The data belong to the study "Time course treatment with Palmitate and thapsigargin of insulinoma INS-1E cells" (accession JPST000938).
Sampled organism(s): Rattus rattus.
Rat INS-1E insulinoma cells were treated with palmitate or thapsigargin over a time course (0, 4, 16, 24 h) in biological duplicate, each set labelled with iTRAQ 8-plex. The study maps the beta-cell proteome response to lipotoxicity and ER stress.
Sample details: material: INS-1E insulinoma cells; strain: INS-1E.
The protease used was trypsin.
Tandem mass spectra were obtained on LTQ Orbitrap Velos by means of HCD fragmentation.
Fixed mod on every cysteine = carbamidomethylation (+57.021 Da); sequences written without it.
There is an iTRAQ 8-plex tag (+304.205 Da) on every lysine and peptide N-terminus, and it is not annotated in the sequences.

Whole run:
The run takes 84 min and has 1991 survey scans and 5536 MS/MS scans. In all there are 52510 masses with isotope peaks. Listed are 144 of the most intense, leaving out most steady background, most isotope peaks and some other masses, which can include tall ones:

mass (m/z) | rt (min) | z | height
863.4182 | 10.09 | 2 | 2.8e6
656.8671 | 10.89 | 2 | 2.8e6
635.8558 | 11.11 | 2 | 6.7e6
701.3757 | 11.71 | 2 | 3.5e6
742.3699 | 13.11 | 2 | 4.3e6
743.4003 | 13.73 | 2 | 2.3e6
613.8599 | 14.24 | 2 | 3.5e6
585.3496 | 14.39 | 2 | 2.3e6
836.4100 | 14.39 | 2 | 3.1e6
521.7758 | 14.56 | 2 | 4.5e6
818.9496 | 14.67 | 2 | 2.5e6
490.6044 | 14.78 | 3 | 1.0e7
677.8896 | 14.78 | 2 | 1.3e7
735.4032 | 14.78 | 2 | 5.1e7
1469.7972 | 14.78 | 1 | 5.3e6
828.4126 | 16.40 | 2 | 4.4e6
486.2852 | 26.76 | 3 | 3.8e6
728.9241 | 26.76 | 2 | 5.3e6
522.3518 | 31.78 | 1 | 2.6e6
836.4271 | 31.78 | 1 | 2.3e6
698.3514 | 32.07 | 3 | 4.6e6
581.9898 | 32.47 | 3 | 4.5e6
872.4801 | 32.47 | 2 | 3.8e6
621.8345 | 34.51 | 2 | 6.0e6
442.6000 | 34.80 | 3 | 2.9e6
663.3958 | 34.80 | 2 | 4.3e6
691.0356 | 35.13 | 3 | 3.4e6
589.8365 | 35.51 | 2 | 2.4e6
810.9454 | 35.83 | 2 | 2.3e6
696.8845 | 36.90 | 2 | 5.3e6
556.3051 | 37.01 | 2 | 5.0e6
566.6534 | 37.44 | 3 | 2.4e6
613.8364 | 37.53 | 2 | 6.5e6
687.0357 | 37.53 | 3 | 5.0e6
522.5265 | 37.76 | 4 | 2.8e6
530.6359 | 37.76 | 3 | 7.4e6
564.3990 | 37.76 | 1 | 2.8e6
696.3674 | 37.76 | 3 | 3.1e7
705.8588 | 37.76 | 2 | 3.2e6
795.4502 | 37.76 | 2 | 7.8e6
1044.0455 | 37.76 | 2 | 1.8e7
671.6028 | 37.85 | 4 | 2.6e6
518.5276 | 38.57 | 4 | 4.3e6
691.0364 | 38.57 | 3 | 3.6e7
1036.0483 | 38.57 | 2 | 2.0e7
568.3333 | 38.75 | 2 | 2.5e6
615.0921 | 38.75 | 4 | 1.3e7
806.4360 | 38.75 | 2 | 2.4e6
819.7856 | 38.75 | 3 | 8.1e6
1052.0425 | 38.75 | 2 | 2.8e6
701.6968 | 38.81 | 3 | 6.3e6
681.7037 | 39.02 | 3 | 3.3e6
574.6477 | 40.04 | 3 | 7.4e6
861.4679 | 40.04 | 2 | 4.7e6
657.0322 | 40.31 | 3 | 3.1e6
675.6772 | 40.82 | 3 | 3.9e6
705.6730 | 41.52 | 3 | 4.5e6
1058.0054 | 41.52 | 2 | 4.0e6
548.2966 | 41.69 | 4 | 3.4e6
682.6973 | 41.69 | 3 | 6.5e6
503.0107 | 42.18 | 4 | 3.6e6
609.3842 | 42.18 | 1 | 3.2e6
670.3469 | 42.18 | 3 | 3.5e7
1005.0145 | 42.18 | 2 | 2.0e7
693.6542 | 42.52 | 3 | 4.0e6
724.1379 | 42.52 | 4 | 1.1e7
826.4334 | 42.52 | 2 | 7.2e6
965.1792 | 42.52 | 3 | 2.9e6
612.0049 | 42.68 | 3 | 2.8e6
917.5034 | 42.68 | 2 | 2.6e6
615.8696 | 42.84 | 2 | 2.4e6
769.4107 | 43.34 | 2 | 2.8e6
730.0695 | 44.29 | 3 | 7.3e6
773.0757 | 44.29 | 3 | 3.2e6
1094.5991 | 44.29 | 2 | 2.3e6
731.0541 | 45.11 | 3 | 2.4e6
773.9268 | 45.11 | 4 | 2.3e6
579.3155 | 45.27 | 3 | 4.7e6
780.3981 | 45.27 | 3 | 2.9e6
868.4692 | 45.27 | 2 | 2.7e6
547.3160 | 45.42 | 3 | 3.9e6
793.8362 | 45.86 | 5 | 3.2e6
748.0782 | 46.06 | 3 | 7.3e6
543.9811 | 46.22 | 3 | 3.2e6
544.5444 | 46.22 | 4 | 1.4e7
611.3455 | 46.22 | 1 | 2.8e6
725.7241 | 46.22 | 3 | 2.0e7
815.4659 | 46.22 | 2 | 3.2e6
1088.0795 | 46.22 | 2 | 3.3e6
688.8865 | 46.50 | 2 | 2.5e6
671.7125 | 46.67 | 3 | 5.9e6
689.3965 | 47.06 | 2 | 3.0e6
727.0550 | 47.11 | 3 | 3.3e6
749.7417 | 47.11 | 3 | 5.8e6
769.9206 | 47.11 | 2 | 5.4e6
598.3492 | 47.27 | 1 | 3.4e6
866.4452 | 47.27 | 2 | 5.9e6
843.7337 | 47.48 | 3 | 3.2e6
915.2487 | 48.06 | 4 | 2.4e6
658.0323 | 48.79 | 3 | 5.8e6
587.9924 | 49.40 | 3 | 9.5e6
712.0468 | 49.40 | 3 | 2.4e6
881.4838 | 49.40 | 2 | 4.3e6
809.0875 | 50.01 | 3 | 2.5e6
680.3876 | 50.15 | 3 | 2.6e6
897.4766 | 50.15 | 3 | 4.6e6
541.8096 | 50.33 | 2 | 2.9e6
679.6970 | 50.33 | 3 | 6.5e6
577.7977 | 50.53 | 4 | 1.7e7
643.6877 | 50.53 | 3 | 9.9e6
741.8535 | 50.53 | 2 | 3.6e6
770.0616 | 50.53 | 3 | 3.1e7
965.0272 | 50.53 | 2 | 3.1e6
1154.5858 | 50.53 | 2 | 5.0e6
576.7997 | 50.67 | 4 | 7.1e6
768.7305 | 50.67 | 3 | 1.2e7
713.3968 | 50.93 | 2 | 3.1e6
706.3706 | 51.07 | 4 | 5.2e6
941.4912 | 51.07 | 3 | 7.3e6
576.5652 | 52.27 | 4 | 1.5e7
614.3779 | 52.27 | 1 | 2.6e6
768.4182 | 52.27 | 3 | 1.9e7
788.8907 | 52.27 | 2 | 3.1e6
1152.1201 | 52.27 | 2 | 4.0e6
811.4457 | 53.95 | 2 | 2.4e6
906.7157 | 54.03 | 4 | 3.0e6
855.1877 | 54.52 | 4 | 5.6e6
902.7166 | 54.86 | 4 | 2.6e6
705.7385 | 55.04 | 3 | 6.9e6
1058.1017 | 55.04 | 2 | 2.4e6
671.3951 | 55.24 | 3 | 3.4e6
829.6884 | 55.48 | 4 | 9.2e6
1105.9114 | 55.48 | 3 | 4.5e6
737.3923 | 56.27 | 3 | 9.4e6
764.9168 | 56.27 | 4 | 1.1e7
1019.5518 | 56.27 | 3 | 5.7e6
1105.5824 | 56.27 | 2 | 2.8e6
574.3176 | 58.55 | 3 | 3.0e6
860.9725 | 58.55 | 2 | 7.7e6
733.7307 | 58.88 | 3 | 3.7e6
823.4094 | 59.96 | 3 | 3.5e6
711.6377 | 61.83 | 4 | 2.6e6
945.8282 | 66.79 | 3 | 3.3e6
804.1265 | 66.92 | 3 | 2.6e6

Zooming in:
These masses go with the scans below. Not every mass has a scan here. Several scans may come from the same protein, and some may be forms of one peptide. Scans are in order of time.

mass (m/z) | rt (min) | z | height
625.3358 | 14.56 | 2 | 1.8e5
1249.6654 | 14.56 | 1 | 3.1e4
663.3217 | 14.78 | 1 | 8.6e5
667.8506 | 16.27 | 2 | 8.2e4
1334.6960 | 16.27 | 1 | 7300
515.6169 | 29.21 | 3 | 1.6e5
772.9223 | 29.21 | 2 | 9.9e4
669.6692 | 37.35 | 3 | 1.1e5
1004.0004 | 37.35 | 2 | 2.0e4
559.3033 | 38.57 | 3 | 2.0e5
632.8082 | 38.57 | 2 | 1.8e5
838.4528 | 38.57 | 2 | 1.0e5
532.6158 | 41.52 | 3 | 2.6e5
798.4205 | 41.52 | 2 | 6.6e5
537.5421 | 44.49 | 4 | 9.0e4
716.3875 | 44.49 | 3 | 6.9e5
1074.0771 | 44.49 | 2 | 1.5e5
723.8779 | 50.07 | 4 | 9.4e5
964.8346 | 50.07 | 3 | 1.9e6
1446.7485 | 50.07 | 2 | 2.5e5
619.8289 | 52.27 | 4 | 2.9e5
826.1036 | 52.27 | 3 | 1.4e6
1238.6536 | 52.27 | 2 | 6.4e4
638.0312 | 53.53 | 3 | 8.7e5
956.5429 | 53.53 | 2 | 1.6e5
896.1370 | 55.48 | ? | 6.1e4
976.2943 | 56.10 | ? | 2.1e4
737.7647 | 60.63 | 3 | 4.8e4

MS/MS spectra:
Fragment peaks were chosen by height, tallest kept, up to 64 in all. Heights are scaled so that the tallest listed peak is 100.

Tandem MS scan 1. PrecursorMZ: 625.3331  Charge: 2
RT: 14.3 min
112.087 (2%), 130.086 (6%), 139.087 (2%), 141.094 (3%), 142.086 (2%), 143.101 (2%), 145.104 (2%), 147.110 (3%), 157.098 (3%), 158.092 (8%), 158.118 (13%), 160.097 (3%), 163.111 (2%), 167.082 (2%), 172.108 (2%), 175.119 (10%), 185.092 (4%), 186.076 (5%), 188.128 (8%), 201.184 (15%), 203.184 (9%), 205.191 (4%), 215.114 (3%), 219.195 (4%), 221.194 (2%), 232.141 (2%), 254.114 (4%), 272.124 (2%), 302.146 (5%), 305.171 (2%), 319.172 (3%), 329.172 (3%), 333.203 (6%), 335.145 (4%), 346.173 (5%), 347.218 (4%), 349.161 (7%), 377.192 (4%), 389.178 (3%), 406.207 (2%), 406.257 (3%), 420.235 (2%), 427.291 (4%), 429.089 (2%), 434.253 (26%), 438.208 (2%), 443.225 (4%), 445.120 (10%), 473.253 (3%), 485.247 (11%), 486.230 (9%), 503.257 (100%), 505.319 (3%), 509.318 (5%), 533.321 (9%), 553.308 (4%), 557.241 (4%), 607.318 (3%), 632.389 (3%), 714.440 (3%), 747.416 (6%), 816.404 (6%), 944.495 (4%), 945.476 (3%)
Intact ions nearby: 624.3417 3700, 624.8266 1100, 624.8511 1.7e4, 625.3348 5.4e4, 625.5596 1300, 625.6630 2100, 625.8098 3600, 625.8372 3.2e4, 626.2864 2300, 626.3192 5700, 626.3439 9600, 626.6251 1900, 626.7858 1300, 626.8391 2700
Candidate: EVVDPSSGR, probability 0.90
Source protein: WASH complex subunit 1 (Washc1, B2RYF7, Rattus norvegicus)
Labelled peaks:
112.087 (2%) [imm(R-NH3)], 130.086 (6%) [unassigned], 139.087 (2%) [unassigned], 141.094 (3%) [unassigned], 142.086 (2%) [unassigned], 143.101 (2%) [unassigned], 145.104 (2%) [unassigned], 147.110 (3%) [unassigned], 157.098 (3%) [PS-CO internal], 158.092 (8%) [y1-NH3], 158.118 (13%) [unassigned], 160.097 (3%) [unassigned], 163.111 (2%) [unassigned], 167.082 (2%) [PS-H2O internal], 172.108 (2%) [unassigned], 175.119 (10%) [y1], 185.092 (4%) [PS internal], 186.076 (5%) [unassigned], 188.128 (8%) [unassigned], 201.184 (15%) [unassigned], 203.184 (9%) [unassigned], 205.191 (4%) [unassigned], 215.114 (3%) [y2-NH3], 219.195 (4%) [unassigned], 221.194 (2%) [unassigned], 232.141 (2%) [y2], 254.114 (4%) [PSS-H2O internal], 272.124 (2%) [PSS internal], 302.146 (5%) [y3-NH3], 305.171 (2%) [unassigned], 319.172 (3%) [y3], 329.172 (3%) [unassigned], 333.203 (6%) [unassigned], 335.145 (4%) [unassigned], 346.173 (5%) [unassigned], 347.218 (4%) [unassigned], 349.161 (7%) [unassigned], 377.192 (4%) [unassigned], 389.178 (3%) [y4-NH3], 406.207 (2%) [y4], 406.257 (3%) [a1], 420.235 (2%) [unassigned], 427.291 (4%) [unassigned], 429.089 (2%) [unassigned], 434.253 (26%) [b1], 438.208 (2%) [unassigned], 443.225 (4%) [unassigned], 445.120 (10%) [unassigned], 473.253 (3%) [unassigned], 485.247 (11%) [y5-H2O], 486.230 (9%) [y5-NH3], 503.257 (100%) [y5], 505.319 (3%) [a2], 509.318 (5%) [unassigned], 533.321 (9%) [b2], 553.308 (4%) [unassigned], 557.241 (4%) [unassigned], 607.318 (3%) [unassigned], 632.389 (3%) [b3], 714.440 (3%) [unassigned], 747.416 (6%) [b4], 816.404 (6%) [y8], 944.495 (4%) [unassigned], 945.476 (3%) [unassigned]

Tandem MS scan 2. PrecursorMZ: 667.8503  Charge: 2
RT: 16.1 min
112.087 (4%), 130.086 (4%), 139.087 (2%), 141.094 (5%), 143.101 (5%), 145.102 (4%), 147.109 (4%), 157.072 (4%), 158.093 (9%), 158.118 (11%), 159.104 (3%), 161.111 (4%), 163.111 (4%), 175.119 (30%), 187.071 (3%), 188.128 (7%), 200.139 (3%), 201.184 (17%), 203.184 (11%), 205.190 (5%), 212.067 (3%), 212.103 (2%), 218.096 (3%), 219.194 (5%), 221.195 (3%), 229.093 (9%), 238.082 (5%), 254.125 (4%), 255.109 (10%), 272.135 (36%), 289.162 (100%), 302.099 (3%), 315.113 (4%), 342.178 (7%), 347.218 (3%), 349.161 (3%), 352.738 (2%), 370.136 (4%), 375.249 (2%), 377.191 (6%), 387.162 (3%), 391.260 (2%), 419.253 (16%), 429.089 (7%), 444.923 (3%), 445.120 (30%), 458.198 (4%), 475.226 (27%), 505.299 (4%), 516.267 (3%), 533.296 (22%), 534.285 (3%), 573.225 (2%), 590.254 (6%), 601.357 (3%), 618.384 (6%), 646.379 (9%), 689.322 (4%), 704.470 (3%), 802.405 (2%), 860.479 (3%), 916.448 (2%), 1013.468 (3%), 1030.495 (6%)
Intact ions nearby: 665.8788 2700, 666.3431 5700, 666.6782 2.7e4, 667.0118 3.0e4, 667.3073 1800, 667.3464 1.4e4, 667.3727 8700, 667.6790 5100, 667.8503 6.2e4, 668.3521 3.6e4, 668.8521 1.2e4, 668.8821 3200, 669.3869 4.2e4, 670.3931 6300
Candidate: NNLVDADNR, probability 0.99
Source protein: Eukaryotic translation initiation factor 2D (Eif2d, Q5PPG7, Rattus norvegicus)
Labelled peaks:
112.087 (4%) [imm(R-NH3)], 130.086 (4%) [unassigned], 139.087 (2%) [unassigned], 141.094 (5%) [unassigned], 143.101 (5%) [unassigned], 145.102 (4%) [unassigned], 147.109 (4%) [unassigned], 157.072 (4%) [unassigned], 158.093 (9%) [y1-NH3], 158.118 (11%) [unassigned], 159.104 (3%) [unassigned], 161.111 (4%) [unassigned], 163.111 (4%) [unassigned], 175.119 (30%) [y1], 187.071 (3%) [DA internal], 188.128 (7%) [unassigned], 200.139 (3%) [unassigned], 201.184 (17%) [unassigned], 203.184 (11%) [unassigned], 205.190 (5%) [unassigned], 212.067 (3%) [unassigned], 212.103 (2%) [unassigned], 218.096 (3%) [unassigned], 219.194 (5%) [unassigned], 221.195 (3%) [unassigned], 229.093 (9%) [unassigned], 238.082 (5%) [unassigned], 254.125 (4%) [unassigned], 255.109 (10%) [unassigned], 272.135 (36%) [y2-NH3], 289.162 (100%) [y2], 302.099 (3%) [DAD internal], 315.113 (4%) [unassigned], 342.178 (7%) [unassigned], 347.218 (3%) [unassigned], 349.161 (3%) [unassigned], 352.738 (2%) [unassigned], 370.136 (4%) [unassigned], 375.249 (2%) [unassigned], 377.191 (6%) [unassigned], 387.162 (3%) [y3-NH3], 391.260 (2%) [a1], 419.253 (16%) [b1], 429.089 (7%) [unassigned], 444.923 (3%) [unassigned], 445.120 (30%) [unassigned], 458.198 (4%) [y4-NH3], 475.226 (27%) [y4], 505.299 (4%) [a2], 516.267 (3%) [b2-NH3], 533.296 (22%) [b2], 534.285 (3%) [unassigned], 573.225 (2%) [y5-NH3], 590.254 (6%) [y5], 601.357 (3%) [unassigned], 618.384 (6%) [a3], 646.379 (9%) [b3], 689.322 (4%) [y6], 704.470 (3%) [unassigned], 802.405 (2%) [y7], 860.479 (3%) [b5], 916.448 (2%) [y8], 1013.468 (3%) [unassigned], 1030.495 (6%) [unassigned]

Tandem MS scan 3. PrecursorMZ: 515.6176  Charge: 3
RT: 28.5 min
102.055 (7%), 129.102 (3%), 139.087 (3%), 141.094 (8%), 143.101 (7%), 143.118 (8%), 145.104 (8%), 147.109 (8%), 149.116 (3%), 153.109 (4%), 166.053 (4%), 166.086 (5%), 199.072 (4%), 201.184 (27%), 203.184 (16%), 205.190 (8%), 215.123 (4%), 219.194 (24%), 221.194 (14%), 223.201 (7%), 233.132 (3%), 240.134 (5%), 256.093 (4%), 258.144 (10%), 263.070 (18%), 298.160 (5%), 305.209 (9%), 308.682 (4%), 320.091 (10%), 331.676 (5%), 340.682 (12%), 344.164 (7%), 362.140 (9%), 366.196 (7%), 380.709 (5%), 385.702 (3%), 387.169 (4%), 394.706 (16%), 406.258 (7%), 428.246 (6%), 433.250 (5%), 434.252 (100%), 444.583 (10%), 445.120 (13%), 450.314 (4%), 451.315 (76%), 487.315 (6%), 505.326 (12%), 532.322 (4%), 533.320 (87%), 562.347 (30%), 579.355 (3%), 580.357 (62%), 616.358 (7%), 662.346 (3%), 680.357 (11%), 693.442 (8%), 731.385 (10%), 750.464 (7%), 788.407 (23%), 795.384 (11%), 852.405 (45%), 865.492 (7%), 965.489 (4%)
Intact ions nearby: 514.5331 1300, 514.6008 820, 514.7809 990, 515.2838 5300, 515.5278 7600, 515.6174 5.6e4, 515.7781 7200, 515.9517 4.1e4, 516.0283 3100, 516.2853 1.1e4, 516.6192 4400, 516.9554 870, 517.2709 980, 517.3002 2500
Candidate: EVM[Oxidation]DGLEK, probability 0.99
Source protein: DNA mismatch repair protein Msh2 (Msh2, P54275, Rattus norvegicus)
Labelled peaks:
102.055 (7%) [imm(E)], 129.102 (3%) [unassigned], 139.087 (3%) [unassigned], 141.094 (8%) [unassigned], 143.101 (7%) [unassigned], 143.118 (8%) [unassigned], 145.104 (8%) [unassigned], 147.109 (8%) [unassigned], 149.116 (3%) [unassigned], 153.109 (4%) [unassigned], 166.053 (4%) [unassigned], 166.086 (5%) [unassigned], 199.072 (4%) [unassigned], 201.184 (27%) [unassigned], 203.184 (16%) [unassigned], 205.190 (8%) [unassigned], 215.123 (4%) [unassigned], 219.194 (24%) [unassigned], 221.194 (14%) [unassigned], 223.201 (7%) [unassigned], 233.132 (3%) [unassigned], 240.134 (5%) [unassigned], 256.093 (4%) [unassigned], 258.144 (10%) [unassigned], 263.070 (18%) [M[Oxidation]D internal], 298.160 (5%) [unassigned], 305.209 (9%) [whole tag], 308.682 (4%) [unassigned], 320.091 (10%) [M[Oxidation]DG internal], 331.676 (5%) [unassigned], 340.682 (12%) [unassigned], 344.164 (7%) [unassigned], 362.140 (9%) [VM[Oxidation]D internal], 366.196 (7%) [unassigned], 380.709 (5%) [unassigned], 385.702 (3%) [unassigned], 387.169 (4%) [unassigned], 394.706 (16%) [unassigned], 406.258 (7%) [a1], 428.246 (6%) [unassigned], 433.250 (5%) [y5++], 434.252 (100%) [b1], 444.583 (10%) [unassigned], 445.120 (13%) [unassigned], 450.314 (4%) [unassigned], 451.315 (76%) [y1], 487.315 (6%) [unassigned], 505.326 (12%) [a2], 532.322 (4%) [unassigned], 533.320 (87%) [b2], 562.347 (30%) [y2-H2O], 579.355 (3%) [unassigned], 580.357 (62%) [y2], 616.358 (7%) [b3-CH4SO], 662.346 (3%) [b3-H2O], 680.357 (11%) [b3], 693.442 (8%) [y3], 731.385 (10%) [b4-CH4SO], 750.464 (7%) [y4], 788.407 (23%) [b5-CH4SO], 795.384 (11%) [b4], 852.405 (45%) [b5], 865.492 (7%) [y5], 965.489 (4%) [b6]

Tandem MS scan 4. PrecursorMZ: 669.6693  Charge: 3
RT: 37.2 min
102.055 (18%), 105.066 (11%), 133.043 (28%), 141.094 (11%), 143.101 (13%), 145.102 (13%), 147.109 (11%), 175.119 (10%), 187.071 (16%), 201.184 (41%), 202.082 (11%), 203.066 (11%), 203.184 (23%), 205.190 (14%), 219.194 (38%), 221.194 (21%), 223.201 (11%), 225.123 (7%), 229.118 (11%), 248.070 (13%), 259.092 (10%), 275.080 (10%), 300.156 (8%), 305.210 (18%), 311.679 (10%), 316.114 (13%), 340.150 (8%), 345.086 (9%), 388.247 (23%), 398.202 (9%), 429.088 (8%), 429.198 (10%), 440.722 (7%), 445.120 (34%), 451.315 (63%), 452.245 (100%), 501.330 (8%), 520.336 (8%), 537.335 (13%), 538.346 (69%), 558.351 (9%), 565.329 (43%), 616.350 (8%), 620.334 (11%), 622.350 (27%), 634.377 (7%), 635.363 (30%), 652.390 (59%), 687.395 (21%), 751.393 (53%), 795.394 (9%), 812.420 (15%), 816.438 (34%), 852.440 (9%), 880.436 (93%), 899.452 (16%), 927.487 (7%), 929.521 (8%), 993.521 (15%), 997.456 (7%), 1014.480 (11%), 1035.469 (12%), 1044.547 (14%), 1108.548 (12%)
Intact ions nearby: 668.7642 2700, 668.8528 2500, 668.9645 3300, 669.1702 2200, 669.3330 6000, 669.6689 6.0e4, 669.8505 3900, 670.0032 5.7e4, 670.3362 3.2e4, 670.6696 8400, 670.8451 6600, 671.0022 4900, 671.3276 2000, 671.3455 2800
Candidate: M[Oxidation]LGEELDSCNSK, probability 0.99
Source protein: Spectrin repeat containing nuclear envelope protein 1 (Syne1, A0ABK0LBQ4, Rattus norvegicus)
Labelled peaks:
102.055 (18%) [imm(E)], 105.066 (11%) [unassigned], 133.043 (28%) [imm(C(cam))], 141.094 (11%) [unassigned], 143.101 (13%) [unassigned], 145.102 (13%) [unassigned], 147.109 (11%) [unassigned], 175.119 (10%) [unassigned], 187.071 (16%) [GE internal], 201.184 (41%) [unassigned], 202.082 (11%) [NS internal], 203.066 (11%) [DS internal], 203.184 (23%) [unassigned], 205.190 (14%) [unassigned], 219.194 (38%) [unassigned], 221.194 (21%) [unassigned], 223.201 (11%) [unassigned], 225.123 (7%) [unassigned], 229.118 (11%) [LD internal], 248.070 (13%) [SC internal], 259.092 (10%) [EE internal], 275.080 (10%) [CN internal], 300.156 (8%) [LGE internal], 305.210 (18%) [whole tag], 311.679 (10%) [unassigned], 316.114 (13%) [GEE internal], 340.150 (8%) [unassigned], 345.086 (9%) [unassigned], 388.247 (23%) [unassigned], 398.202 (9%) [y4-NH3++], 429.088 (8%) [unassigned], 429.198 (10%) [LGEE internal], 440.722 (7%) [unassigned], 445.120 (34%) [unassigned], 451.315 (63%) [y1], 452.245 (100%) [b1], 501.330 (8%) [b2-CH4SO], 520.336 (8%) [y2-H2O], 537.335 (13%) [a2], 538.346 (69%) [y2], 558.351 (9%) [b3-CH4SO], 565.329 (43%) [b2], 616.350 (8%) [unassigned], 620.334 (11%) [unassigned], 622.350 (27%) [b3], 634.377 (7%) [y3-H2O], 635.363 (30%) [y3-NH3], 652.390 (59%) [y3], 687.395 (21%) [b4-CH4SO], 751.393 (53%) [b4], 795.394 (9%) [y4-NH3], 812.420 (15%) [y4], 816.438 (34%) [b5-CH4SO], 852.440 (9%) [a5], 880.436 (93%) [b5], 899.452 (16%) [y5], 927.487 (7%) [unassigned], 929.521 (8%) [b6-CH4SO], 993.521 (15%) [b6], 997.456 (7%) [y6-NH3], 1014.480 (11%) [y6], 1035.469 (12%) [unassigned], 1044.547 (14%) [b7-CH4SO], 1108.548 (12%) [b7]

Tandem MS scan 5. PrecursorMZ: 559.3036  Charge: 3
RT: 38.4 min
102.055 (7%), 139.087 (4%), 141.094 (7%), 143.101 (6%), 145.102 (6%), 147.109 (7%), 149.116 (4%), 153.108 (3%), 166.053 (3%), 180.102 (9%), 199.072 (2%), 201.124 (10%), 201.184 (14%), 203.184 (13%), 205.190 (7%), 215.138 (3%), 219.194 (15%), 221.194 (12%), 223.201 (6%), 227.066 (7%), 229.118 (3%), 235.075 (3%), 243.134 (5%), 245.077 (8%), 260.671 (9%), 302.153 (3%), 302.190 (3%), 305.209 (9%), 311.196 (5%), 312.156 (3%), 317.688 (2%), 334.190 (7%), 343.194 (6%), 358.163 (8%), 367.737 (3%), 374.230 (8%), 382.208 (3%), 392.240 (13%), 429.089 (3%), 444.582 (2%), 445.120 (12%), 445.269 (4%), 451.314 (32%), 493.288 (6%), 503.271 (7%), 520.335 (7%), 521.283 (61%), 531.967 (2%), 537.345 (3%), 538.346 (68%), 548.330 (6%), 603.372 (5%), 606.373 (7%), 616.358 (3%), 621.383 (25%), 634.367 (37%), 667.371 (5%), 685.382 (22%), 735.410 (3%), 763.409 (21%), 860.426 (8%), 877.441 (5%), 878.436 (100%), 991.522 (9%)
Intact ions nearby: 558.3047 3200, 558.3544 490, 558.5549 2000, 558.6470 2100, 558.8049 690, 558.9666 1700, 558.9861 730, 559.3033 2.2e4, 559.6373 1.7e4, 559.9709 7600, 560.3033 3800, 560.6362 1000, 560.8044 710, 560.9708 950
Candidate: SELEDIM[Oxidation]SK, probability 0.99
Source protein: Phosphatidylinositol 3,4,5-trisphosphate-dependent Rac exchanger 1 protein (Prex1, A0A8I6GLR6, Rattus norvegicus)
Labelled peaks:
102.055 (7%) [imm(E)], 139.087 (4%) [unassigned], 141.094 (7%) [unassigned], 143.101 (6%) [unassigned], 145.102 (6%) [unassigned], 147.109 (7%) [unassigned], 149.116 (4%) [unassigned], 153.108 (3%) [unassigned], 166.053 (3%) [unassigned], 180.102 (9%) [unassigned], 199.072 (2%) [unassigned], 201.124 (10%) [DI-CO internal], 201.184 (14%) [unassigned], 203.184 (13%) [unassigned], 205.190 (7%) [unassigned], 215.138 (3%) [EL-CO internal], 219.194 (15%) [unassigned], 221.194 (12%) [unassigned], 223.201 (6%) [unassigned], 227.066 (7%) [ED-H2O internal], 229.118 (3%) [DI internal], 235.075 (3%) [M[Oxidation]S internal], 243.134 (5%) [EL internal], 245.077 (8%) [ED internal], 260.671 (9%) [y2-H2O++], 302.153 (3%) [unassigned], 302.190 (3%) [unassigned], 305.209 (9%) [whole tag], 311.196 (5%) [y3-CH4SO++], 312.156 (3%) [unassigned], 317.688 (2%) [unassigned], 334.190 (7%) [y3-H2O++], 343.194 (6%) [y3++], 358.163 (8%) [LED internal], 367.737 (3%) [unassigned], 374.230 (8%) [unassigned], 382.208 (3%) [unassigned], 392.240 (13%) [b1], 429.089 (3%) [unassigned], 444.582 (2%) [unassigned], 445.120 (12%) [unassigned], 445.269 (4%) [unassigned], 451.314 (32%) [y1], 493.288 (6%) [a2], 503.271 (7%) [b2-H2O], 520.335 (7%) [y2-H2O], 521.283 (61%) [b2], 531.967 (2%) [unassigned], 537.345 (3%) [unassigned], 538.346 (68%) [y2], 548.330 (6%) [unassigned], 603.372 (5%) [unassigned], 606.373 (7%) [a3], 616.358 (3%) [b3-H2O], 621.383 (25%) [y3-CH4SO], 634.367 (37%) [b3], 667.371 (5%) [y3-H2O], 685.382 (22%) [y3], 735.410 (3%) [a4], 763.409 (21%) [b4], 860.426 (8%) [b5-H2O], 877.441 (5%) [unassigned], 878.436 (100%) [b5], 991.522 (9%) [b6]

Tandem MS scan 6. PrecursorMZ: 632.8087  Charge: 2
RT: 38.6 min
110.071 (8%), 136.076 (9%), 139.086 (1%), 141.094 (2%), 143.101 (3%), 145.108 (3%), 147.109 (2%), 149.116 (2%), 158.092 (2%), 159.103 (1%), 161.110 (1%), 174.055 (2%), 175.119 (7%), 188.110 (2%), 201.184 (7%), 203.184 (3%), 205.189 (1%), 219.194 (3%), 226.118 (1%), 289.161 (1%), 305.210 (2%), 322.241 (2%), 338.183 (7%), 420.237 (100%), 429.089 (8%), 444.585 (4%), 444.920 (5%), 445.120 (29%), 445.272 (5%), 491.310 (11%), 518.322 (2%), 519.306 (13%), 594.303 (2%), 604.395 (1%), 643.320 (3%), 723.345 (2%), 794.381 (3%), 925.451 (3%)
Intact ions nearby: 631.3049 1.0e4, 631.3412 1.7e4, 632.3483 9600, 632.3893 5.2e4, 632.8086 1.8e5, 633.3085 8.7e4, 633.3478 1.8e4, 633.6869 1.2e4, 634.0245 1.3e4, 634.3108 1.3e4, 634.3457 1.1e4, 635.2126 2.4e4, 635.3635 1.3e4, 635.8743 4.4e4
Candidate: no confident match

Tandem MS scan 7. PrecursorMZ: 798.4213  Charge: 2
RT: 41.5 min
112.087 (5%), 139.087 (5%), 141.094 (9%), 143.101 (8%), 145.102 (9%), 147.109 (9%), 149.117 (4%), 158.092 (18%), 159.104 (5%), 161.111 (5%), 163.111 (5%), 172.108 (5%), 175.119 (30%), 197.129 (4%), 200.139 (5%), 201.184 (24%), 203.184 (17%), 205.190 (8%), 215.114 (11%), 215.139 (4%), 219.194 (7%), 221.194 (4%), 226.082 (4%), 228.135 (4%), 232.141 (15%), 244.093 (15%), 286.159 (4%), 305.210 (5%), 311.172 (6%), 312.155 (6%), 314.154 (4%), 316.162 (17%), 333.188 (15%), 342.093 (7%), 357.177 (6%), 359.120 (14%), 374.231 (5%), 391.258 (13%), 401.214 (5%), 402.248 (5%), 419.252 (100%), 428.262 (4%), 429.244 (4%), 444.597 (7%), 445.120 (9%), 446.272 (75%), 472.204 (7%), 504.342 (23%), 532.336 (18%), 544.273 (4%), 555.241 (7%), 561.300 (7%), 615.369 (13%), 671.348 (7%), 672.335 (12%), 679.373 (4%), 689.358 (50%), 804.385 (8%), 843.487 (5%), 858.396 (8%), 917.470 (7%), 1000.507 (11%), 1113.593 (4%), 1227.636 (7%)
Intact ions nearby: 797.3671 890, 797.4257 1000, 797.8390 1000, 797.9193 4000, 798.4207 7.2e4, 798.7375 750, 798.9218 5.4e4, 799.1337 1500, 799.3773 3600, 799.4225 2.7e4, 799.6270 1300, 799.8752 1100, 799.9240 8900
Candidate: NIM[Oxidation]LDQDITGR, probability 0.99
Source protein: Dystonin (Dst, A0A8I5ZQD4, Rattus norvegicus)
Labelled peaks:
112.087 (5%) [imm(R-NH3)], 139.087 (5%) [unassigned], 141.094 (9%) [unassigned], 143.101 (8%) [unassigned], 145.102 (9%) [unassigned], 147.109 (9%) [unassigned], 149.117 (4%) [unassigned], 158.092 (18%) [y1-NH3], 159.104 (5%) [unassigned], 161.111 (5%) [unassigned], 163.111 (5%) [unassigned], 172.108 (5%) [unassigned], 175.119 (30%) [y1], 197.129 (4%) [IT-H2O internal], 200.139 (5%) [unassigned], 201.184 (24%) [unassigned], 203.184 (17%) [unassigned], 205.190 (8%) [unassigned], 215.114 (11%) [y2-NH3], 215.139 (4%) [IT internal], 219.194 (7%) [unassigned], 221.194 (4%) [unassigned], 226.082 (4%) [unassigned], 228.135 (4%) [unassigned], 232.141 (15%) [y2], 244.093 (15%) [DQ internal], 286.159 (4%) [unassigned], 305.210 (5%) [whole tag], 311.172 (6%) [unassigned], 312.155 (6%) [unassigned], 314.154 (4%) [unassigned], 316.162 (17%) [y3-NH3], 333.188 (15%) [y3], 342.093 (7%) [unassigned], 357.177 (6%) [LDQ internal], 359.120 (14%) [DQD internal], 374.231 (5%) [unassigned], 391.258 (13%) [a1], 401.214 (5%) [unassigned], 402.248 (5%) [unassigned], 419.252 (100%) [b1], 428.262 (4%) [y4-H2O], 429.244 (4%) [y4-NH3], 444.597 (7%) [unassigned], 445.120 (9%) [unassigned], 446.272 (75%) [y4], 472.204 (7%) [LDQD internal], 504.342 (23%) [a2], 532.336 (18%) [b2], 544.273 (4%) [y5-NH3], 555.241 (7%) [unassigned], 561.300 (7%) [y5], 615.369 (13%) [b3-CH4SO], 671.348 (7%) [y6-H2O], 672.335 (12%) [y6-NH3], 679.373 (4%) [b3], 689.358 (50%) [y6], 804.385 (8%) [y7], 843.487 (5%) [b5-CH4SO], 858.396 (8%) [unassigned], 917.470 (7%) [y8], 1000.507 (11%) [y9-CH4SO], 1113.593 (4%) [y10-CH4SO], 1227.636 (7%) [unassigned]

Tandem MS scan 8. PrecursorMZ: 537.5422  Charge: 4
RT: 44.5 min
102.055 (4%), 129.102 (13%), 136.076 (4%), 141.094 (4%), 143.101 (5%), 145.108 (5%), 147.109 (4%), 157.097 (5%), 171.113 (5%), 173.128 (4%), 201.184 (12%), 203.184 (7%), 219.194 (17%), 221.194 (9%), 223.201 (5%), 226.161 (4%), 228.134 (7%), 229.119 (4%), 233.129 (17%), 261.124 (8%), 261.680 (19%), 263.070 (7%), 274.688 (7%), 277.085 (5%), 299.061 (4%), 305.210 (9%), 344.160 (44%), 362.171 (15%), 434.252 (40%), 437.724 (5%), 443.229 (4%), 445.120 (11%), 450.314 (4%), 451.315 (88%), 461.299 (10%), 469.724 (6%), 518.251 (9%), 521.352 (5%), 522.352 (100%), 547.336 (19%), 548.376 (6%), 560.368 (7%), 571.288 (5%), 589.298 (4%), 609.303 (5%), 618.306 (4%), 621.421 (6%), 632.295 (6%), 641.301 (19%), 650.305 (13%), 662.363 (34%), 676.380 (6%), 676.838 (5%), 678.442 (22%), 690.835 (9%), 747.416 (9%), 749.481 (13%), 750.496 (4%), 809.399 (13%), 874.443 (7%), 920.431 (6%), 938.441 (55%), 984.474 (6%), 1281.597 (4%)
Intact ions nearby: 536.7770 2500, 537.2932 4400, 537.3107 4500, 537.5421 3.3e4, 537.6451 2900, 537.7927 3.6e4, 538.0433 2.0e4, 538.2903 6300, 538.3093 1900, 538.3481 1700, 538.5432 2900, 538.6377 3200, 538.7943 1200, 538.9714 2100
Candidate: ELDM[Oxidation]EPYTVAGVAK, probability 0.99
Source protein: ubiquitinyl hydrolase 1 (Usp9x, A0A0G2K2C7, Rattus norvegicus)
Labelled peaks:
102.055 (4%) [imm(E)], 129.102 (13%) [GV-CO internal], 136.076 (4%) [imm(Y)], 141.094 (4%) [unassigned], 143.101 (5%) [unassigned], 145.108 (5%) [unassigned], 147.109 (4%) [unassigned], 157.097 (5%) [GV internal], 171.113 (5%) [VA internal], 173.128 (4%) [unassigned], 201.184 (12%) [unassigned], 203.184 (7%) [unassigned], 219.194 (17%) [unassigned], 221.194 (9%) [unassigned], 223.201 (5%) [unassigned], 226.161 (4%) [y1++], 228.134 (7%) [VAG internal], 229.119 (4%) [LD internal], 233.129 (17%) [PY-CO internal], 261.124 (8%) [PY internal], 261.680 (19%) [y2++], 263.070 (7%) [DM[Oxidation] internal], 274.688 (7%) [unassigned], 277.085 (5%) [M[Oxidation]E internal], 299.061 (4%) [unassigned], 305.210 (9%) [whole tag], 344.160 (44%) [PYT-H2O internal], 362.171 (15%) [PYT internal], 434.252 (40%) [b1], 437.724 (5%) [unassigned], 443.229 (4%) [unassigned], 445.120 (11%) [unassigned], 450.314 (4%) [unassigned], 451.315 (88%) [y1], 461.299 (10%) [unassigned], 469.724 (6%) [unassigned], 518.251 (9%) [unassigned], 521.352 (5%) [unassigned], 522.352 (100%) [y2], 547.336 (19%) [b2], 548.376 (6%) [unassigned], 560.368 (7%) [unassigned], 571.288 (5%) [unassigned], 589.298 (4%) [PYTVAG internal], 609.303 (5%) [unassigned], 618.306 (4%) [unassigned], 621.421 (6%) [y3], 632.295 (6%) [unassigned], 641.301 (19%) [unassigned], 650.305 (13%) [unassigned], 662.363 (34%) [b3], 676.380 (6%) [unassigned], 676.838 (5%) [unassigned], 678.442 (22%) [y4], 690.835 (9%) [unassigned], 747.416 (9%) [unassigned], 749.481 (13%) [y5], 750.496 (4%) [y5 isotope], 809.399 (13%) [b4], 874.443 (7%) [b5-CH4SO], 920.431 (6%) [b5-H2O], 938.441 (55%) [b5], 984.474 (6%) [unassigned], 1281.597 (4%) [b8-H2O]

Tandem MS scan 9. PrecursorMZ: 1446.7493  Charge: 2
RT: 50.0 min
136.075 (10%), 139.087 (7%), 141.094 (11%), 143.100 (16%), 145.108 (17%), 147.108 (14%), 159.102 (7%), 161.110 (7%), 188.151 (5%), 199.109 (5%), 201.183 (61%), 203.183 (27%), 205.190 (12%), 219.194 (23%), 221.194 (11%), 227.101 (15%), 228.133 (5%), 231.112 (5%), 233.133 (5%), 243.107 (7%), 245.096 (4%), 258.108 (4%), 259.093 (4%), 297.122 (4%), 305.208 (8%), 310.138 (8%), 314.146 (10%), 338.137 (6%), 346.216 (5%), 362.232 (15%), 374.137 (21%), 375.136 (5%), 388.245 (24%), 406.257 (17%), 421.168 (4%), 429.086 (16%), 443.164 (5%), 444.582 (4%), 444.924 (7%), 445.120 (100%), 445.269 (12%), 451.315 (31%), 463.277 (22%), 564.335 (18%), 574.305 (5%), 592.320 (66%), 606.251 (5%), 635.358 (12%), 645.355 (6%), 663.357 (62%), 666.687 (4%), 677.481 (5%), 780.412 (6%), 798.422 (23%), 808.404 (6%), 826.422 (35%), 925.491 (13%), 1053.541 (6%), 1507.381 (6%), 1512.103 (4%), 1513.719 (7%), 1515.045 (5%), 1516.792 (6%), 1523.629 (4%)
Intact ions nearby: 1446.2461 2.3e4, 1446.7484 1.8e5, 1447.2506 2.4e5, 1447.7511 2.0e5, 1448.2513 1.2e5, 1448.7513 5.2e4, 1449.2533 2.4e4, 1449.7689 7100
Candidate: TGEAYVQFEEPEM[Oxidation]ANQALLK, probability 0.90
Source protein: G-rich sequence factor 1 (Grsf1, A0A8I6G4I5, Rattus norvegicus)
Labelled peaks:
136.075 (10%) [imm(Y)], 139.087 (7%) [unassigned], 141.094 (11%) [unassigned], 143.100 (16%) [unassigned], 145.108 (17%) [unassigned], 147.108 (14%) [unassigned], 159.102 (7%) [unassigned], 161.110 (7%) [unassigned], 188.151 (5%) [unassigned], 199.109 (5%) [unassigned], 201.183 (61%) [unassigned], 203.183 (27%) [unassigned], 205.190 (12%) [unassigned], 219.194 (23%) [unassigned], 221.194 (11%) [unassigned], 227.101 (15%) [unassigned], 228.133 (5%) [unassigned], 231.112 (5%) [unassigned], 233.133 (5%) [unassigned], 243.107 (7%) [unassigned], 245.096 (4%) [unassigned], 258.108 (4%) [GEA internal], 259.093 (4%) [unassigned], 297.122 (4%) [unassigned], 305.208 (8%) [whole tag], 310.138 (8%) [unassigned], 314.146 (10%) [ANQ internal], 338.137 (6%) [unassigned], 346.216 (5%) [unassigned], 362.232 (15%) [unassigned], 374.137 (21%) [PEM[Oxidation] internal], 375.136 (5%) [PEM[Oxidation] internal isotope], 388.245 (24%) [unassigned], 406.257 (17%) [b1], 421.168 (4%) [GEAY internal], 429.086 (16%) [unassigned], 443.164 (5%) [unassigned], 444.582 (4%) [unassigned], 444.924 (7%) [unassigned], 445.120 (100%) [unassigned], 445.269 (12%) [b2-H2O], 451.315 (31%) [y1], 463.277 (22%) [b2], 564.335 (18%) [unassigned], 574.305 (5%) [b3-H2O], 592.320 (66%) [b3], 606.251 (5%) [unassigned], 635.358 (12%) [a4], 645.355 (6%) [unassigned], 663.357 (62%) [b4], 666.687 (4%) [unassigned], 677.481 (5%) [y3], 780.412 (6%) [unassigned], 798.422 (23%) [a5], 808.404 (6%) [b5-H2O], 826.422 (35%) [b5], 925.491 (13%) [b6], 1053.541 (6%) [b7], 1507.381 (6%) [unassigned], 1512.103 (4%) [unassigned], 1513.719 (7%) [unassigned], 1515.045 (5%) [unassigned], 1516.792 (6%) [unassigned], 1523.629 (4%) [unassigned]

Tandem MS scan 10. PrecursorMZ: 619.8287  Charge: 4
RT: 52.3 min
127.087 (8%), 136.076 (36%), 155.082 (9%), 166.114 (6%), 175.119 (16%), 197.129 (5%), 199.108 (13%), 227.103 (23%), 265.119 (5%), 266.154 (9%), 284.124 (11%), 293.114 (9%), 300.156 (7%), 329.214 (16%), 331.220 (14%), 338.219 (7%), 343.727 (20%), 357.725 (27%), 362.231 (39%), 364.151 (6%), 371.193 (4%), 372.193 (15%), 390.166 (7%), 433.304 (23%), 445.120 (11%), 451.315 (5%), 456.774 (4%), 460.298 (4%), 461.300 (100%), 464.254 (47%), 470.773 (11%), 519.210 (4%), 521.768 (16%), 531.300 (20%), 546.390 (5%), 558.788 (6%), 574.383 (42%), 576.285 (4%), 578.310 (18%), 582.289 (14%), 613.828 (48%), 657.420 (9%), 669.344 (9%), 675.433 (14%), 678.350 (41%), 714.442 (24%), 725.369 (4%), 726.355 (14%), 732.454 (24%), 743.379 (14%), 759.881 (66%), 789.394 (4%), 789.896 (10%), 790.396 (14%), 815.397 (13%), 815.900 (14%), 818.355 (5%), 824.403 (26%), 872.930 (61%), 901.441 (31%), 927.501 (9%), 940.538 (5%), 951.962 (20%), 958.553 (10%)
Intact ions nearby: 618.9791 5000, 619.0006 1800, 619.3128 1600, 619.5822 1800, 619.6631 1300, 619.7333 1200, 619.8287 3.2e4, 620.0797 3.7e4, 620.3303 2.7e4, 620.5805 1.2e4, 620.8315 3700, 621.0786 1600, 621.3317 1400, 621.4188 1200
Candidate: GVLTGPEYEALDALPDAERR, probability 0.99
Source protein: Nucleolar protein 3 (Nol3, Q62881, Rattus norvegicus)
Labelled peaks:
127.087 (8%) [GP-CO internal], 136.076 (36%) [imm(Y)], 155.082 (9%) [GP internal], 166.114 (6%) [y2++], 175.119 (16%) [y1], 197.129 (5%) [unassigned], 199.108 (13%) [PE-CO internal], 227.103 (23%) [PE internal], 265.119 (5%) [EY-CO internal], 266.154 (9%) [y4++], 284.124 (11%) [GPE internal], 293.114 (9%) [EY internal], 300.156 (7%) [ALD internal], 329.214 (16%) [unassigned], 331.220 (14%) [y2], 338.219 (7%) [unassigned], 343.727 (20%) [unassigned], 357.725 (27%) [unassigned], 362.231 (39%) [b1], 364.151 (6%) [YEA internal], 371.193 (4%) [ALDA internal], 372.193 (15%) [y6++], 390.166 (7%) [PEY internal], 433.304 (23%) [a2], 445.120 (11%) [unassigned], 451.315 (5%) [unassigned], 456.774 (4%) [unassigned], 460.298 (4%) [unassigned], 461.300 (100%) [b2], 464.254 (47%) [y8++], 470.773 (11%) [unassigned], 519.210 (4%) [PEYE internal], 521.768 (16%) [y9++], 531.300 (20%) [y4], 546.390 (5%) [a3], 558.788 (6%) [unassigned], 574.383 (42%) [b3], 576.285 (4%) [unassigned], 578.310 (18%) [y10++], 582.289 (14%) [y15+++], 613.828 (48%) [y11++], 657.420 (9%) [b4-H2O], 669.344 (9%) [y12-H2O++], 675.433 (14%) [b4], 678.350 (41%) [y12++], 714.442 (24%) [b5-H2O], 725.369 (4%) [y6-H2O], 726.355 (14%) [y6-NH3], 732.454 (24%) [b5], 743.379 (14%) [y6], 759.881 (66%) [y13++], 789.394 (4%) [unassigned], 789.896 (10%) [unassigned], 790.396 (14%) [unassigned], 815.397 (13%) [y14-H2O++], 815.900 (14%) [y14-H2O++ isotope], 818.355 (5%) [unassigned], 824.403 (26%) [y14++], 872.930 (61%) [y15++], 901.441 (31%) [y16++], 927.501 (9%) [y8], 940.538 (5%) [b7-H2O], 951.962 (20%) [y17++], 958.553 (10%) [b7]

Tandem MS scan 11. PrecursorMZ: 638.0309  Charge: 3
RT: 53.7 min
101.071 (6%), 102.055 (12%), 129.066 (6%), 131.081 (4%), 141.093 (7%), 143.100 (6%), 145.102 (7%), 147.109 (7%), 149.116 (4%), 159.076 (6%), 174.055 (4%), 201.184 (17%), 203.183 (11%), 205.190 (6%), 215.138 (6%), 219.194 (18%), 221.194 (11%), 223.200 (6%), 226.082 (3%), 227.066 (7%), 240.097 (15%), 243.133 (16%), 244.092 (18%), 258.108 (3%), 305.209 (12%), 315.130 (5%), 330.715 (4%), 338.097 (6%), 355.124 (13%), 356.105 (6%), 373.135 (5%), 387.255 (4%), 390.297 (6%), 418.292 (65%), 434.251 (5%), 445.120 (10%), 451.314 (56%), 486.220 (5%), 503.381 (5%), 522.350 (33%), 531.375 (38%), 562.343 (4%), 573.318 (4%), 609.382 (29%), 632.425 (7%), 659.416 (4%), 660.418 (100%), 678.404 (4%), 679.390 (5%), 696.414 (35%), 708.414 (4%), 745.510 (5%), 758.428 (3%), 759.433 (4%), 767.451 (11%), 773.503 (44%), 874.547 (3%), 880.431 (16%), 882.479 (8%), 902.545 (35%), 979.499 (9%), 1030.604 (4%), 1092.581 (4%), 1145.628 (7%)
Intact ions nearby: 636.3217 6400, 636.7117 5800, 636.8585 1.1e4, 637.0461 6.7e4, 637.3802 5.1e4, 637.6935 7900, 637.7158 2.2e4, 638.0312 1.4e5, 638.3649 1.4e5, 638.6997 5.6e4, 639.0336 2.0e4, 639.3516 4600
Candidate: LLELEQDASSAK, probability 0.99
Source protein: Wings apart-like protein homolog (Wapl, D4ADT3, Rattus norvegicus)
Labelled peaks:
101.071 (6%) [imm(Q)], 102.055 (12%) [imm(E)], 129.066 (6%) [unassigned], 131.081 (4%) [AS-CO internal], 141.093 (7%) [unassigned], 143.100 (6%) [unassigned], 145.102 (7%) [unassigned], 147.109 (7%) [unassigned], 149.116 (4%) [unassigned], 159.076 (6%) [AS internal], 174.055 (4%) [unassigned], 201.184 (17%) [unassigned], 203.183 (11%) [unassigned], 205.190 (6%) [unassigned], 215.138 (6%) [LE-CO internal], 219.194 (18%) [unassigned], 221.194 (11%) [unassigned], 223.200 (6%) [unassigned], 226.082 (3%) [unassigned], 227.066 (7%) [unassigned], 240.097 (15%) [EQ-H2O internal], 243.133 (16%) [LE internal], 244.092 (18%) [QD internal], 258.108 (3%) [EQ internal], 305.209 (12%) [whole tag], 315.130 (5%) [QDA internal], 330.715 (4%) [unassigned], 338.097 (6%) [unassigned], 355.124 (13%) [EQD-H2O internal], 356.105 (6%) [unassigned], 373.135 (5%) [EQD internal], 387.255 (4%) [unassigned], 390.297 (6%) [a1], 418.292 (65%) [b1], 434.251 (5%) [unassigned], 445.120 (10%) [unassigned], 451.314 (56%) [y1], 486.220 (5%) [LEQD internal], 503.381 (5%) [a2], 522.350 (33%) [y2], 531.375 (38%) [b2], 562.343 (4%) [unassigned], 573.318 (4%) [unassigned], 609.382 (29%) [y3], 632.425 (7%) [a3], 659.416 (4%) [unassigned], 660.418 (100%) [b3], 678.404 (4%) [y4-H2O], 679.390 (5%) [y4-NH3], 696.414 (35%) [y4], 708.414 (4%) [unassigned], 745.510 (5%) [a4], 758.428 (3%) [unassigned], 759.433 (4%) [unassigned], 767.451 (11%) [y5], 773.503 (44%) [b4], 874.547 (3%) [a5], 880.431 (16%) [unassigned], 882.479 (8%) [y6], 902.545 (35%) [b5], 979.499 (9%) [unassigned], 1030.604 (4%) [b6], 1092.581 (4%) [unassigned], 1145.628 (7%) [b7]

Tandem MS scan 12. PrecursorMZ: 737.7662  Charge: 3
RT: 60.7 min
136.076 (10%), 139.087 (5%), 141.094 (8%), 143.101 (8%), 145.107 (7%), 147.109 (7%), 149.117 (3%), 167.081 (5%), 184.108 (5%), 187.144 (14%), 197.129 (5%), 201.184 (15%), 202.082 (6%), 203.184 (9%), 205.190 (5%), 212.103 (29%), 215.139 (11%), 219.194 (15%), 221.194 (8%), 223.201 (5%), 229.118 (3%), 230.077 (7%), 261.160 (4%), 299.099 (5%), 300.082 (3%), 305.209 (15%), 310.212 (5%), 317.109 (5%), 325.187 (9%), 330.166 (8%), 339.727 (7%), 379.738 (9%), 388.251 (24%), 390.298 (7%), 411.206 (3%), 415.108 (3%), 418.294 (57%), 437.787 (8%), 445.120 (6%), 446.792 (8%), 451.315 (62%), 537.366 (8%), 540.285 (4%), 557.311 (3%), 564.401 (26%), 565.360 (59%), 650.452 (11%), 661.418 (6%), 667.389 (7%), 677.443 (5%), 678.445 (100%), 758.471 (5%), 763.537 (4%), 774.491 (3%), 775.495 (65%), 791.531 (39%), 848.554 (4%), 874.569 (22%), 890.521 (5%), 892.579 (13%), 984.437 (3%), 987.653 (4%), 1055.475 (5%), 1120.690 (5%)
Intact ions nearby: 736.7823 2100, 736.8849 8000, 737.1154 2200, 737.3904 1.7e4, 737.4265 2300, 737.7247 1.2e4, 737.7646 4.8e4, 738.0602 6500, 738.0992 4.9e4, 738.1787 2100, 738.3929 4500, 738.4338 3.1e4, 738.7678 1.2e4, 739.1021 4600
Candidate: IFLITLDNSDPNLK, probability 0.99
Source protein: Ubiquitin conjugation factor E4 A (Ube4a, Q6P7A2, Rattus norvegicus)
Labelled peaks:
136.076 (10%) [unassigned], 139.087 (5%) [unassigned], 141.094 (8%) [unassigned], 143.101 (8%) [unassigned], 145.107 (7%) [unassigned], 147.109 (7%) [unassigned], 149.117 (3%) [unassigned], 167.081 (5%) [unassigned], 184.108 (5%) [PN-CO internal], 187.144 (14%) [IT-CO internal], 197.129 (5%) [IT-H2O internal], 201.184 (15%) [unassigned], 202.082 (6%) [NS internal], 203.184 (9%) [unassigned], 205.190 (5%) [unassigned], 212.103 (29%) [PN internal], 215.139 (11%) [IT internal], 219.194 (15%) [unassigned], 221.194 (8%) [unassigned], 223.201 (5%) [unassigned], 229.118 (3%) [LD internal], 230.077 (7%) [DN internal], 261.160 (4%) [FL internal], 299.099 (5%) [DNS-H2O internal], 300.082 (3%) [unassigned], 305.209 (15%) [whole tag], 310.212 (5%) [unassigned], 317.109 (5%) [DNS internal], 325.187 (9%) [PNL internal], 330.166 (8%) [TLD internal], 339.727 (7%) [y3++], 379.738 (9%) [y4-NH3++], 388.251 (24%) [y4++], 390.298 (7%) [a1], 411.206 (3%) [unassigned], 415.108 (3%) [unassigned], 418.294 (57%) [b1], 437.787 (8%) [unassigned], 445.120 (6%) [unassigned], 446.792 (8%) [unassigned], 451.315 (62%) [y1], 537.366 (8%) [a2], 540.285 (4%) [unassigned], 557.311 (3%) [unassigned], 564.401 (26%) [y2], 565.360 (59%) [b2], 650.452 (11%) [a3], 661.418 (6%) [y3-NH3], 667.389 (7%) [unassigned], 677.443 (5%) [unassigned], 678.445 (100%) [b3], 758.471 (5%) [y4-NH3], 763.537 (4%) [a4], 774.491 (3%) [unassigned], 775.495 (65%) [y4], 791.531 (39%) [b4], 848.554 (4%) [unassigned], 874.569 (22%) [b5-H2O], 890.521 (5%) [y5], 892.579 (13%) [b5], 984.437 (3%) [unassigned], 987.653 (4%) [b6-H2O], 1055.475 (5%) [unassigned], 1120.690 (5%) [b7]

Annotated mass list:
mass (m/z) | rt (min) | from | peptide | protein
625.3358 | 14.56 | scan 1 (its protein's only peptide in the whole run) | EVVDPSSGR | Washc1 (rests on one peptide)
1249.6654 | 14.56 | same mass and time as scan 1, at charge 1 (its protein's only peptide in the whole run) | EVVDPSSGR | Washc1 (rests on one peptide)
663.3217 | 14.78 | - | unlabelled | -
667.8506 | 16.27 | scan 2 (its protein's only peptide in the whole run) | NNLVDADNR | Eif2d (rests on one peptide)
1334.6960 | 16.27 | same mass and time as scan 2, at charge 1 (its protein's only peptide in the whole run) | NNLVDADNR | Eif2d (rests on one peptide)
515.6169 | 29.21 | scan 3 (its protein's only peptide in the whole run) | EVM[Oxidation]DGLEK | Msh2 (rests on one peptide)
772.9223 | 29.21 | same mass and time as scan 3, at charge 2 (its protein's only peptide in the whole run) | EVM[Oxidation]DGLEK | Msh2 (rests on one peptide)
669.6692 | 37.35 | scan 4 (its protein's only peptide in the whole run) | M[Oxidation]LGEELDSCNSK | Syne1 (rests on one peptide)
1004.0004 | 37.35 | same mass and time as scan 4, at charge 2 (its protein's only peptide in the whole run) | M[Oxidation]LGEELDSCNSK | Syne1 (rests on one peptide)
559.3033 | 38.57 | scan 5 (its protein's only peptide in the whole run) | SELEDIM[Oxidation]SK | Prex1 (rests on one peptide)
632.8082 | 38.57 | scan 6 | unlabelled | -
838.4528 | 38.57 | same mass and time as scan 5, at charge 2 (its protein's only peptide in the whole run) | SELEDIM[Oxidation]SK | Prex1 (rests on one peptide)
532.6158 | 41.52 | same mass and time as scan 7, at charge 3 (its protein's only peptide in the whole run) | NIM[Oxidation]LDQDITGR | Dst (rests on one peptide)
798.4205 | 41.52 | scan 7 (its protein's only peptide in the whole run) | NIM[Oxidation]LDQDITGR | Dst (rests on one peptide)
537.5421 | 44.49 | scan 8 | ELDM[Oxidation]EPYTVAGVAK | Usp9x
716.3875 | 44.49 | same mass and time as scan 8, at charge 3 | ELDM[Oxidation]EPYTVAGVAK | Usp9x
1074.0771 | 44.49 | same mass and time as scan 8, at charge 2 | ELDM[Oxidation]EPYTVAGVAK | Usp9x
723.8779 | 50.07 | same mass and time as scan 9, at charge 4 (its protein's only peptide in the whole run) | TGEAYVQFEEPEM[Oxidation]ANQALLK | Grsf1 (rests on one peptide)
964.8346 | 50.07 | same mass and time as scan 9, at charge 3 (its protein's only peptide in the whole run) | TGEAYVQFEEPEM[Oxidation]ANQALLK | Grsf1 (rests on one peptide)
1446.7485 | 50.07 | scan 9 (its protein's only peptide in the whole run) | TGEAYVQFEEPEM[Oxidation]ANQALLK | Grsf1 (rests on one peptide)
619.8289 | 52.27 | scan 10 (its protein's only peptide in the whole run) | GVLTGPEYEALDALPDAERR | Nol3 (rests on one peptide)
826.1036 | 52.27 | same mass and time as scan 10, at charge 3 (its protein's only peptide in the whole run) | GVLTGPEYEALDALPDAERR | Nol3 (rests on one peptide)
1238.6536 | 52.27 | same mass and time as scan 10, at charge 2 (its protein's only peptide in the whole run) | GVLTGPEYEALDALPDAERR | Nol3 (rests on one peptide)
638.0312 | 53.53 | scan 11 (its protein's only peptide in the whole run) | LLELEQDASSAK | Wapl (rests on one peptide)
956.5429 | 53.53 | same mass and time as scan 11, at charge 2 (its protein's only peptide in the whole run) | LLELEQDASSAK | Wapl (rests on one peptide)
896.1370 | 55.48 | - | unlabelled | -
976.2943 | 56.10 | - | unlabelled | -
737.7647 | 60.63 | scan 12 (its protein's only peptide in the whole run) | IFLITLDNSDPNLK | Ube4a (rests on one peptide)